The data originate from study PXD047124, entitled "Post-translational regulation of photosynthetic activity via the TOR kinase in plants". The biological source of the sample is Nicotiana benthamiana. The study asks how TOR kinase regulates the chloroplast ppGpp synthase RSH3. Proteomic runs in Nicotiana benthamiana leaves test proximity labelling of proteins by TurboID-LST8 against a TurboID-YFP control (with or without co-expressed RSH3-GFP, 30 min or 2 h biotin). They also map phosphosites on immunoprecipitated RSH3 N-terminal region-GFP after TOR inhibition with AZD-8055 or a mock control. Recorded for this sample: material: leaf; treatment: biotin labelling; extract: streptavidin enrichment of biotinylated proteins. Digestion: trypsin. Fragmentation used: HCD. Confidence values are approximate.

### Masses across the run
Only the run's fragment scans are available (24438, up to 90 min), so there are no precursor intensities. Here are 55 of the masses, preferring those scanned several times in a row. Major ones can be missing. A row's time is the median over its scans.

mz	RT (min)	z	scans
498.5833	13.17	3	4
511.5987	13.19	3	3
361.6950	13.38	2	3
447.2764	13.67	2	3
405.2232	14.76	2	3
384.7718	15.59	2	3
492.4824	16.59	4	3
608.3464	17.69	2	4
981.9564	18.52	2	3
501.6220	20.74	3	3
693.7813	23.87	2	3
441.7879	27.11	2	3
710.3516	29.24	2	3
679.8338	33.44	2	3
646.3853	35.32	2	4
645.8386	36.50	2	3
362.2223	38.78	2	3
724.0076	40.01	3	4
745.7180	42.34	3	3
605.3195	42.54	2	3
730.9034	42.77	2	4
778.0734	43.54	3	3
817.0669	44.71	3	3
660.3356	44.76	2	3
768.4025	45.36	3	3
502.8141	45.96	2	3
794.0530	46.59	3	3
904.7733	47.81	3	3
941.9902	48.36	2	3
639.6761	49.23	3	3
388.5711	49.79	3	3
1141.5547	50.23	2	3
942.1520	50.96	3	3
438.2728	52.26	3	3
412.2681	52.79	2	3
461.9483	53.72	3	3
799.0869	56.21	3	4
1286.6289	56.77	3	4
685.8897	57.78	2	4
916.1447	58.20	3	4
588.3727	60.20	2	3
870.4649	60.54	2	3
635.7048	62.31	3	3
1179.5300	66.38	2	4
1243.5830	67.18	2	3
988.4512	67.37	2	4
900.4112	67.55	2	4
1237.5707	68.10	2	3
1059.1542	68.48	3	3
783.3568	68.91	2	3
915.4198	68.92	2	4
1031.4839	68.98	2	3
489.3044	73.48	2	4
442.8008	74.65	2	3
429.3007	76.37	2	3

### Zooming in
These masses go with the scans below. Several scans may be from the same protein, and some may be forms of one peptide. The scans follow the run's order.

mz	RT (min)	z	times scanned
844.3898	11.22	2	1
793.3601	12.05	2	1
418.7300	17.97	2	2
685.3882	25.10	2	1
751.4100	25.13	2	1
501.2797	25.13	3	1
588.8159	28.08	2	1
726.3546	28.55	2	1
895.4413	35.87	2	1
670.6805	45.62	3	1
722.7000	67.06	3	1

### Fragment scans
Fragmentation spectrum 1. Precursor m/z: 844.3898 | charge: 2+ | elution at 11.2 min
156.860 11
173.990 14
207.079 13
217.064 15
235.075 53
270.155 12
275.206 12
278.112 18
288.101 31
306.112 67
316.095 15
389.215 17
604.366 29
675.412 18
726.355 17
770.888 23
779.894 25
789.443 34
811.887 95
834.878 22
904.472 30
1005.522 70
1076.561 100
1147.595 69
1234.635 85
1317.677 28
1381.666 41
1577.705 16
Peptide call: unidentified

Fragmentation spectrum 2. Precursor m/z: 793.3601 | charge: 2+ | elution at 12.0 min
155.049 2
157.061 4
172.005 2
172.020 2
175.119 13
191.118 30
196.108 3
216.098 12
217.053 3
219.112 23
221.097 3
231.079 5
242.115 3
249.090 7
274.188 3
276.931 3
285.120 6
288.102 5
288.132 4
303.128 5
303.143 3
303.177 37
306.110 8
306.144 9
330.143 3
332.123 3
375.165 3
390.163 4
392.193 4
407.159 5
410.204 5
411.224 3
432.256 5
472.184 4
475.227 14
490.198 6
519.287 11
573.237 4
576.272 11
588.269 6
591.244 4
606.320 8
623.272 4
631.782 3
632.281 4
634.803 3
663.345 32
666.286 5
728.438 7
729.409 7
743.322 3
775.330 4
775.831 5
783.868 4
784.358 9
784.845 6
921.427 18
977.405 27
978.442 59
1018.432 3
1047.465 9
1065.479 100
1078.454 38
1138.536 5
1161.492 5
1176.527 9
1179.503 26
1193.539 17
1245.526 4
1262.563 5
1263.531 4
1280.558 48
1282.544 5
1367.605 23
Peptide call: AFSSQSGEEGSSGTVR - 99%
From: non-specific serine/threonine protein kinase (LOC104244658, A0A1U7Y920, Nicotiana sylvestris)
Marked peaks:
* 175.119 = y1
* 274.188 = y2
* 432.256 = y4
* 519.287 = y5
* 606.320 = y6
* 663.345 = y7
* 921.427 = y9
* 978.442 = y10
* 1065.479 = y11
* 1193.539 = y12
* 1367.605 = y14
* 219.112 = b2
* 306.144 = b3
* 1047.465 = y11-H2O
* 588.269 = y12-H2O(2+)
* 1262.563 = y13-H2O
* 631.782 = y13-H2O(2+)
* 632.281 = y13-NH3(2+)
* 288.132 = b3-H2O
* 375.165 = b4-H2O
* 591.244 = b6-NH3
* 191.118 = a2
* 784.358 = precursor-H2O(2+)
* 784.845 = precursor-NH3(2+)
* 216.098 = SQ internal
* 285.120 = SSQ-H2O internal
* 303.128 = SSQ internal
* 390.163 = SSQS internal

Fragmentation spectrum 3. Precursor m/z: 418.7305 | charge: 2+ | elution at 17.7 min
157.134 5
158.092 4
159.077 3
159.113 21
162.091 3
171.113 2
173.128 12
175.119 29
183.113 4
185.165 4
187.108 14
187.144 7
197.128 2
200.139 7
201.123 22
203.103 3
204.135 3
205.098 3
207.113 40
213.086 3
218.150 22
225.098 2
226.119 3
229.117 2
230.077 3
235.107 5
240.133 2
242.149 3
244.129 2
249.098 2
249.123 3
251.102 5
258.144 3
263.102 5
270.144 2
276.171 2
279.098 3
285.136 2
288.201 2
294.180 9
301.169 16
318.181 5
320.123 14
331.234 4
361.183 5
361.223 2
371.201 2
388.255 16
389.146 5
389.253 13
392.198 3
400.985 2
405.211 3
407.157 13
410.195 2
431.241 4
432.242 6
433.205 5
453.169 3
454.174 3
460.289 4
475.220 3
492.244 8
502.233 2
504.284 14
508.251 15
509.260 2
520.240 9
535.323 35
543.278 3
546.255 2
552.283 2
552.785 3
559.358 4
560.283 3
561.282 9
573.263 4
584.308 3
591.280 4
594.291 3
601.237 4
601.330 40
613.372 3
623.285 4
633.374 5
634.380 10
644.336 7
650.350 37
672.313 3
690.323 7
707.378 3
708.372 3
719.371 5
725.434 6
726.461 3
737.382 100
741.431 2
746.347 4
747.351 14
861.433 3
Peptide call: VSDFGLAK - 95%
From: non-specific serine/threonine protein kinase (LOC104244658, A0A1U7Y920, Nicotiana sylvestris)
Marked peaks:
* 218.150 = y2
* 331.234 = y3
* 388.255 = y4
* 535.323 = y5
* 650.350 = y6
* 737.382 = y7
* 187.108 = b2
* 200.139 = y2-H2O
* 201.123 = y2-NH3
* 719.371 = y7-H2O
* 159.113 = a2
* 242.149 = GLA internal
* 318.181 = FGL internal
* 320.123 = DFG internal
* 407.157 = SDFG internal
* 433.205 = DFGL internal
Apparently also in the isolation window: FKDLGEEHFK/3 at m/z 417.21, with b2 276.171, y2 294.180, y3 431.241, b4 504.284, y4 560.283, y6 746.347

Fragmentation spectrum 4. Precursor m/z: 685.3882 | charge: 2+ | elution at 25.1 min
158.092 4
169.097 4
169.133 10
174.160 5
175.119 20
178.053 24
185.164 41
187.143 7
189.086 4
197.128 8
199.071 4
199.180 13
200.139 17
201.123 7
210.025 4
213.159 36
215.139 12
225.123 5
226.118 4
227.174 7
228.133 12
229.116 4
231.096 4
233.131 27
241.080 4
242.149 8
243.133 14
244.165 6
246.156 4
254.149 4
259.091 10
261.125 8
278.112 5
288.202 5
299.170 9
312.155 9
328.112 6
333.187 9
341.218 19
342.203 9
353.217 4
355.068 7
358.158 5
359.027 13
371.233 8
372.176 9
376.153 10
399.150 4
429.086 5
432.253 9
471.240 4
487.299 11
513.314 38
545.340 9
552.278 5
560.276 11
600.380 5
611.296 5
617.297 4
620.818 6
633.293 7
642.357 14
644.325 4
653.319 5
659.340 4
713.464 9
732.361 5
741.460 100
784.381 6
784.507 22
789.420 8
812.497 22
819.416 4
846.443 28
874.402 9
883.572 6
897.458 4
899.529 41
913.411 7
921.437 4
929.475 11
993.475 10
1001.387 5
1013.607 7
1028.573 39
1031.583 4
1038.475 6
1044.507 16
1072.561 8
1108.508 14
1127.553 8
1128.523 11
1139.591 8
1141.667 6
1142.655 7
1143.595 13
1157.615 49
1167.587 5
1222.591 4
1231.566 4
Peptide call: VLEESAPVLVSAR - 99%
From: Plant UBX domain-containing protein 10 (LOC107830718, A0A1S4DKB5, Nicotiana tabacum)
Marked peaks:
* 175.119 = y1
* 246.156 = y2
* 333.187 = y3
* 432.253 = y4
* 545.340 = y5
* 741.460 = y7
* 371.233 = y7(2+)
* 812.497 = y8
* 899.529 = y9
* 1028.573 = y10
* 1157.615 = y11
* 213.159 = b2
* 342.203 = b3
* 471.240 = b4
* 158.092 = y1-NH3
* 611.296 = b6-H2O
* 185.164 = a2
* 372.176 = LEE internal

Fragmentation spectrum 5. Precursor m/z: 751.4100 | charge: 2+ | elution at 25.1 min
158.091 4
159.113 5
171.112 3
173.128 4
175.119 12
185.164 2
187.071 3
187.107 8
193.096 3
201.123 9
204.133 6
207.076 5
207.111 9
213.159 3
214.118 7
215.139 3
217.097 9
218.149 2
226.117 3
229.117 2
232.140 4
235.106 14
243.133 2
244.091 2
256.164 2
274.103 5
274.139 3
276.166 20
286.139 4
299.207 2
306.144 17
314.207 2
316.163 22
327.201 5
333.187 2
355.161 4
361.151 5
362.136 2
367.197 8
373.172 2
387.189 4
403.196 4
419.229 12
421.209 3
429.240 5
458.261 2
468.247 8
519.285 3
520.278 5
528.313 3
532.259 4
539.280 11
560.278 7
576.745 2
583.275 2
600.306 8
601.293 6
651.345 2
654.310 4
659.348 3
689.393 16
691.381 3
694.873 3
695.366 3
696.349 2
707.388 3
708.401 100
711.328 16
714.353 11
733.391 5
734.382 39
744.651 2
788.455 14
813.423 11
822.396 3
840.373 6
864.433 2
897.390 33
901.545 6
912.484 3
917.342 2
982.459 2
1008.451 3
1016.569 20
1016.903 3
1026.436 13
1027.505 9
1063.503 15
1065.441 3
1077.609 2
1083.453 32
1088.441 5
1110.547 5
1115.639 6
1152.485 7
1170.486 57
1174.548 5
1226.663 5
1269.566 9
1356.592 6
Peptide call: IGDTVDIVGLKDTR - 90%
From: Elongation factor TuA, chloroplastic (TUFA, Q40450, Nicotiana sylvestris)
Marked peaks:
* 175.119 = y1
* 276.166 = y2
* 519.285 = y4
* 689.393 = y6
* 788.455 = y7
* 901.545 = y8
* 1016.569 = y9
* 1115.639 = y10
* 694.873 = y13(2+)
* 171.112 = b2
* 286.139 = b3
* 387.189 = b4
* 813.423 = b8
* 1226.663 = b12
* 158.091 = y1-NH3
* 468.247 = b5-H2O
* 583.275 = b6-H2O
* 696.349 = b7-H2O
Apparently also in the isolation window: FSVSGEGEGDATYGK/2 at m/z 752.33, with y2 204.133, b2 235.106, y3 367.197, b4 421.209, y5 539.280, y6 654.310, y7 711.328, y8 840.373, y9 897.390, y10 1026.436, y11 1083.453, y12 1170.486, y14 1356.592

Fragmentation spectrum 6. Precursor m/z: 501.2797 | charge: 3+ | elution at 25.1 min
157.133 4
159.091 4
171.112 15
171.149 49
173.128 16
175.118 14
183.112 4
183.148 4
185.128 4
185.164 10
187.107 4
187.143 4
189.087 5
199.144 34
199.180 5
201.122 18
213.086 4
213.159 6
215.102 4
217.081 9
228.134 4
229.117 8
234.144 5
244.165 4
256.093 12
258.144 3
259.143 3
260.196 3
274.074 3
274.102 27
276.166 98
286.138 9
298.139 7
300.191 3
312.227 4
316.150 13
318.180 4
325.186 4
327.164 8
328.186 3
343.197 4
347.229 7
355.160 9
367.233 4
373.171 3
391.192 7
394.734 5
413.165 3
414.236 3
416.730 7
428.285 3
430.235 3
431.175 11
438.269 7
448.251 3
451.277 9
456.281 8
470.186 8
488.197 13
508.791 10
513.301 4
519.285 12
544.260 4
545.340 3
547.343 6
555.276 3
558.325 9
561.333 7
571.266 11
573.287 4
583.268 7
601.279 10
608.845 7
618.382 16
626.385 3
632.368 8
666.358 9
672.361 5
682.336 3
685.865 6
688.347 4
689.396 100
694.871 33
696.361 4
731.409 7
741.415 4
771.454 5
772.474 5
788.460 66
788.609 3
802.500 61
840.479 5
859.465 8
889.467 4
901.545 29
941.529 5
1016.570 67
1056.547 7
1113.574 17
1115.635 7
Same neutral mass as scan 5, at another charge and at about the same time. Shared peaks include scan 5's y2, y4, y6, y7, y8, y9, y10 and y13(2+).
Peptide call: IGDTVDIVGLKDTR - 99%
From: Elongation factor TuA, chloroplastic (TUFA, Q40450, Nicotiana sylvestris)
Marked peaks:
* 175.118 = y1
* 276.166 = y2
* 391.192 = y3
* 519.285 = y4
* 632.368 = y5
* 689.396 = y6
* 788.460 = y7
* 394.734 = y7(2+)
* 901.545 = y8
* 451.277 = y8(2+)
* 1016.570 = y9
* 508.791 = y9(2+)
* 1115.635 = y10
* 558.325 = y10(2+)
* 608.845 = y11(2+)
* 666.358 = y12(2+)
* 694.871 = y13(2+)
* 171.112 = b2
* 286.138 = b3
* 601.279 = b6
* 259.143 = y2-NH3
* 672.361 = y6-NH3
* 685.865 = y13-H2O(2+)
* 583.268 = b6-H2O
* 696.361 = b7-H2O
* 258.144 = a3
* 573.287 = a6
* 173.128 = TV-CO internal
* 183.112 = TV-H2O internal
* 185.164 = IV-CO internal
* 187.107 = VD-CO internal
* 189.087 = DT-CO internal
* 201.122 = TV internal
* 213.159 = IV internal
* 215.102 = VD internal
* 217.081 = DT internal
* 229.117 = DI internal
* 256.093 = GDT-H2O internal
* 274.102 = GDT internal
* 298.139 = DTV-H2O internal
* 316.150 = DTV internal
* 328.186 = VDI internal
* 373.171 = GDTV internal
* 414.236 = GLKD internal
* 431.175 = DTVD internal
Apparently also in the isolation window: VVLAASIISK/2 at m/z 500.82, with b2 199.144, y2 234.144, b3 312.227, y3 347.229, y5 547.343, y6 618.382, y8 802.500

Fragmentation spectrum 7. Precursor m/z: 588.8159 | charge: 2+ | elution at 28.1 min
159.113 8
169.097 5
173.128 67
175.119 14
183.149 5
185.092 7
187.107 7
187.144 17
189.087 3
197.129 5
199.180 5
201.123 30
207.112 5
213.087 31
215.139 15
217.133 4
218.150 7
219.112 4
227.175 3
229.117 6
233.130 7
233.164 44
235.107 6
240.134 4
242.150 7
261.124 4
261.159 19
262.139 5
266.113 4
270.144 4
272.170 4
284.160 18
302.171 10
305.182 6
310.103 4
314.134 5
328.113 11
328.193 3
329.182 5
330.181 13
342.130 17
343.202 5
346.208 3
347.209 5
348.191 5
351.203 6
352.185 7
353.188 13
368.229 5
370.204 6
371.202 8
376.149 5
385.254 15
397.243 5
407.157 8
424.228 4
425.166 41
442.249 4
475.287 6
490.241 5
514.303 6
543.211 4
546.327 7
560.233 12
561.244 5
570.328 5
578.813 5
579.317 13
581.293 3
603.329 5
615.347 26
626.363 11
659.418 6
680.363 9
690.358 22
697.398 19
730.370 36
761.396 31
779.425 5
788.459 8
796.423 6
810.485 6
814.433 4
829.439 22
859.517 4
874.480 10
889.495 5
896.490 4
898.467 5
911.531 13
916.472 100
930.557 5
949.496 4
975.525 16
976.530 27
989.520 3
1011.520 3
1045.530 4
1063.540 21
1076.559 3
Peptide call: IFSVDTEPLR - 99%
From: ubiquitinyl hydrolase 1 (LOC104212991, A0A1U7UXA1, Nicotiana sylvestris)
Marked peaks:
* 175.119 = y1
* 385.254 = y3
* 514.303 = y4
* 615.347 = y5
* 730.370 = y6
* 829.439 = y7
* 916.472 = y8
* 1063.540 = y9
* 261.159 = b2
* 348.191 = b3
* 368.229 = y3-NH3
* 898.467 = y8-H2O
* 1045.530 = y9-H2O
* 330.181 = b3-H2O
* 233.164 = a2

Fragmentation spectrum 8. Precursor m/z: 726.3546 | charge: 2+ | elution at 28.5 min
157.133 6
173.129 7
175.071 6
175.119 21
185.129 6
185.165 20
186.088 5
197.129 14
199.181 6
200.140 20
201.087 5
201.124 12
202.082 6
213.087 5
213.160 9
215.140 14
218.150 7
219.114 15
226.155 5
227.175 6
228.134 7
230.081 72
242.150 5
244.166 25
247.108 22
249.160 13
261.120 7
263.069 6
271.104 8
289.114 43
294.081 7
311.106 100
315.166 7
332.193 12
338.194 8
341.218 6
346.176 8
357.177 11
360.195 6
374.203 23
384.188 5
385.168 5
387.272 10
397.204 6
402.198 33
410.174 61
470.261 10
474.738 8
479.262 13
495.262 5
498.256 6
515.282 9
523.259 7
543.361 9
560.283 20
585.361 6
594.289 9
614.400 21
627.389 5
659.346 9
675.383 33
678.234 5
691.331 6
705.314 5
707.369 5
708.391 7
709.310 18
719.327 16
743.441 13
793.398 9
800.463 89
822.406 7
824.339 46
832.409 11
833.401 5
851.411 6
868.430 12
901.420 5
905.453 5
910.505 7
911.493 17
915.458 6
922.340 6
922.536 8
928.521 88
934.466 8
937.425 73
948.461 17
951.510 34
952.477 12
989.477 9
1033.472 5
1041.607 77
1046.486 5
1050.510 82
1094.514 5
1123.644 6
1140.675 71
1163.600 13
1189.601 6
Peptide call: SSNILIDDDFNAK - 99%
From: a variant or close relative of non-specific serine/threonine protein kinase (LOC104244658, A0A1U7Y920, Nicotiana sylvestris)
Marked peaks:
* 218.150 = y2
* 332.193 = y3
* 479.262 = y4
* 594.289 = y5
* 709.310 = y6
* 824.339 = y7
* 937.425 = y8
* 1050.510 = y9
* 1163.600 = y10
* 175.071 = b2
* 289.114 = b3
* 402.198 = b4
* 515.282 = b5
* 200.140 = y2-H2O
* 201.124 = y2-NH3
* 315.166 = y3-NH3
* 271.104 = b3-H2O
* 384.188 = b4-H2O
* 385.168 = b4-NH3
* 498.256 = b5-NH3
* 261.120 = a3
* 374.203 = a4
* 341.218 = NIL internal
Apparently also in the isolation window: YM(+15.99)VLQGEAGVVIR/2 at m/z 725.89, with y1 175.119, b2 311.106, y3 387.272, b3 410.174, b4 523.259, y5 543.361, y6 614.400, y7 743.441, y8 800.463, y9 928.521, y10 1041.607, y11 1140.675

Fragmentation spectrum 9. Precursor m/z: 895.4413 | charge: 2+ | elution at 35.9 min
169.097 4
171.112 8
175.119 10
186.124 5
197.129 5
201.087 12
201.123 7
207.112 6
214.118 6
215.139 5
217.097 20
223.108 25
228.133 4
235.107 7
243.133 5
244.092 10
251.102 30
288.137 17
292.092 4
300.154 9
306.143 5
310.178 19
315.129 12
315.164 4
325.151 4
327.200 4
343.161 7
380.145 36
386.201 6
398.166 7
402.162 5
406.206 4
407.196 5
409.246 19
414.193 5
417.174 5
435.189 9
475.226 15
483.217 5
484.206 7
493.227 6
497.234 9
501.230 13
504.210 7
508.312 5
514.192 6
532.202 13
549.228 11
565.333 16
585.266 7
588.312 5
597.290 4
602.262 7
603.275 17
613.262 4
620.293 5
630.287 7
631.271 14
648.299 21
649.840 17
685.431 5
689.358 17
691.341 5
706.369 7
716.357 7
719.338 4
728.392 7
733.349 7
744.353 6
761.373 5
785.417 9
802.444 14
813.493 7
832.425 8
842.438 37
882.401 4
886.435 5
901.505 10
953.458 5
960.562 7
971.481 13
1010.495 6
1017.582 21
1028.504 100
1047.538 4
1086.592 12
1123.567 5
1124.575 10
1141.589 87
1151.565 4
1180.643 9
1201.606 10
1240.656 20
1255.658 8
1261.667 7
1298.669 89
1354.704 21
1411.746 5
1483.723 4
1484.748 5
Peptide call: FSAENVLGEGGYGVVYK picked at isotope +1 - 99%
From: non-specific serine/threonine protein kinase (LOC104244658, A0A1U7Y920, Nicotiana sylvestris)
Marked peaks:
* 310.178 = y2
* 409.246 = y3
* 508.312 = y4
* 565.333 = y5
* 728.392 = y6
* 785.417 = y7
* 842.438 = y8
* 971.481 = y9
* 1028.504 = y10
* 1141.589 = y11
* 1240.656 = y12
* 1354.704 = y13
* 1483.723 = y14
* 235.107 = b2
* 306.143 = b3
* 435.189 = b4
* 549.228 = b5
* 648.299 = b6
* 761.373 = b7
* 953.458 = y9-H2O
* 1010.495 = y10-H2O
* 1123.567 = y11-H2O
* 1124.575 = y11-NH3
* 217.097 = b2-H2O
* 288.137 = b3-H2O
* 417.174 = b4-H2O
* 532.202 = b5-NH3
* 630.287 = b6-H2O
* 631.271 = b6-NH3
* 744.353 = b7-NH3
* 207.112 = a2
* 886.435 = precursor-NH3(2+)
* 171.112 = LG internal
* 186.124 = NV-CO internal
* 201.087 = AE internal
* 214.118 = NV internal
* 244.092 = EN internal
* 300.154 = LGE internal
* 315.129 = AEN internal
* 325.151 = ENV-H2O internal
* 327.200 = NVL internal
* 343.161 = ENV internal
* 402.162 = SAEN internal

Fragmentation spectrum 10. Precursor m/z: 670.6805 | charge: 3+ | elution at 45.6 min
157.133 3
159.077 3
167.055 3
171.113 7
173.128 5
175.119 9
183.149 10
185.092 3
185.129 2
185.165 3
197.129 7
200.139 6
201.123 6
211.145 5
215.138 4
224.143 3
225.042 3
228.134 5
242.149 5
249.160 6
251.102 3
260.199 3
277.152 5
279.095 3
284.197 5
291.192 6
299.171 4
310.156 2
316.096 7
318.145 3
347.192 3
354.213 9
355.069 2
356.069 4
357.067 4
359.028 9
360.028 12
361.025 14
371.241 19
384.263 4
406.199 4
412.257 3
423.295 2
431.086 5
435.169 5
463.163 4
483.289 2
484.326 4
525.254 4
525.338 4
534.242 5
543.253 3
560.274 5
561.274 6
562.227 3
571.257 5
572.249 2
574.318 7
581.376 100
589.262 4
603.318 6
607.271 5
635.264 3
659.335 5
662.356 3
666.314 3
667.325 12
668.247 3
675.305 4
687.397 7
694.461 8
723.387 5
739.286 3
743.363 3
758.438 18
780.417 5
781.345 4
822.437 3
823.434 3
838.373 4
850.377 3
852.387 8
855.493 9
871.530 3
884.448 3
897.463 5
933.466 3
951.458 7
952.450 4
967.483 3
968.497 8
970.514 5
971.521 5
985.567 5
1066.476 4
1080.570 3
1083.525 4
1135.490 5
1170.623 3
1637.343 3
Peptide call: IYELM(+15.99)DAVDSYIPIPVR - 95%
From: Elongation factor TuA, chloroplastic (TUFA, Q40450, Nicotiana sylvestris)
Marked peaks:
* 175.119 = y1
* 371.241 = y3
* 484.326 = y4
* 581.376 = y5
* 291.192 = y5(2+)
* 694.461 = y6
* 277.152 = b2
* 406.199 = b3
* 666.314 = b5
* 781.345 = b6
* 852.387 = b7
* 951.458 = b8
* 1066.476 = b9
* 354.213 = y3-NH3
* 1135.490 = b10-H2O
* 249.160 = a2
Apparently also in the isolation window: IGLAGLAVM(+15.99)GQNLALNIAEK/3 at m/z 671.38, with b2 171.113, b3 284.197, y3 347.192, b5 412.257, b6 525.338, y5 574.318, y7 758.438, y8 871.530, y9 985.567

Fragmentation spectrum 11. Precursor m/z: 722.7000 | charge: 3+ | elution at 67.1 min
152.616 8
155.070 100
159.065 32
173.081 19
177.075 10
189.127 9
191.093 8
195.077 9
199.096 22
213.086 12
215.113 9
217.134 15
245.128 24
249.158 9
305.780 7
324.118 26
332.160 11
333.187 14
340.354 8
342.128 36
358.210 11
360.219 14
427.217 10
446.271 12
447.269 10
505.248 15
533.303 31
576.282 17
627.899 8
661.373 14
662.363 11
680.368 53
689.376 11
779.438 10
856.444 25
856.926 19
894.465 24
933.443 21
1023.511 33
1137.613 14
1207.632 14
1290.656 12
Peptide call: (-17.03)-QTELPFLM(+15.99)AIEDVFSITGR - 99%
From: Elongation factor TuA, chloroplastic (TUFA, Q40450, Nicotiana sylvestris) (or a close relative)
Marked peaks:
* 333.187 = y3
* 446.271 = y4
* 533.303 = y5
* 680.368 = y6
* 779.438 = y7
* 894.465 = y8
* 1023.511 = y9
* 1207.632 = y11
* 856.444 = y15(2+)
* 213.086 = b2
* 342.128 = b3
* 215.113 = y2-NH3
* 662.363 = y6-H2O
* 195.077 = b2-H2O
* 324.118 = b3-H2O
* 217.134 = PF-CO internal
* 245.128 = PF internal
* 332.160 = LM(+15.99)A internal
* 358.210 = LPF internal
* 505.248 = PFLM(+15.99) internal
* 576.282 = PFLM(+15.99)A internal

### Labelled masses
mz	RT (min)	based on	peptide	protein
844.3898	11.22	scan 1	unknown	-
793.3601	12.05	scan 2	AFSSQSGEEGSSGTVR	non-specific serine/threonine protein kinase (A0A1U7Y920)
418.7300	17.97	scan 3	VSDFGLAK	non-specific serine/threonine protein kinase (A0A1U7Y920)
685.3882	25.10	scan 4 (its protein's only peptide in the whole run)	VLEESAPVLVSAR	Plant UBX domain-containing protein 10 (A0A1S4DKB5) (rests on one peptide)
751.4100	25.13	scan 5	IGDTVDIVGLKDTR	TUFA
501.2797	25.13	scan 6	IGDTVDIVGLKDTR	TUFA
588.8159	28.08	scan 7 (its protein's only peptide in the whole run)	IFSVDTEPLR	ubiquitinyl hydrolase 1 (A0A1U7UXA1) (rests on one peptide)
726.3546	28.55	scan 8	SSNILIDDDFNAK	a variant or close relative of non-specific serine/threonine protein kinase (A0A1U7Y920)
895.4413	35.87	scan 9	FSAENVLGEGGYGVVYK picked at isotope +1	non-specific serine/threonine protein kinase (A0A1U7Y920)
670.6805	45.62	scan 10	IYELM(+15.99)DAVDSYIPIPVR	TUFA
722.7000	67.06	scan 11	(-17.03)-QTELPFLM(+15.99)AIEDVFSITGR	TUFA (or a close relative)

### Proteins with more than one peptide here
- Scans 2, 3, 8 and 9: 4 peptides of non-specific serine/threonine protein kinase (LOC104244658, A0A1U7Y920, Nicotiana sylvestris) or of its close relatives.
- Scans 5, 6, 10 and 11: 3 peptides of Elongation factor TuA, chloroplastic (TUFA, Q40450, Nicotiana sylvestris). These scans cover residues 268-303 and 318-331 of its 478 residues. 1 of the peptides could also come from a close relative.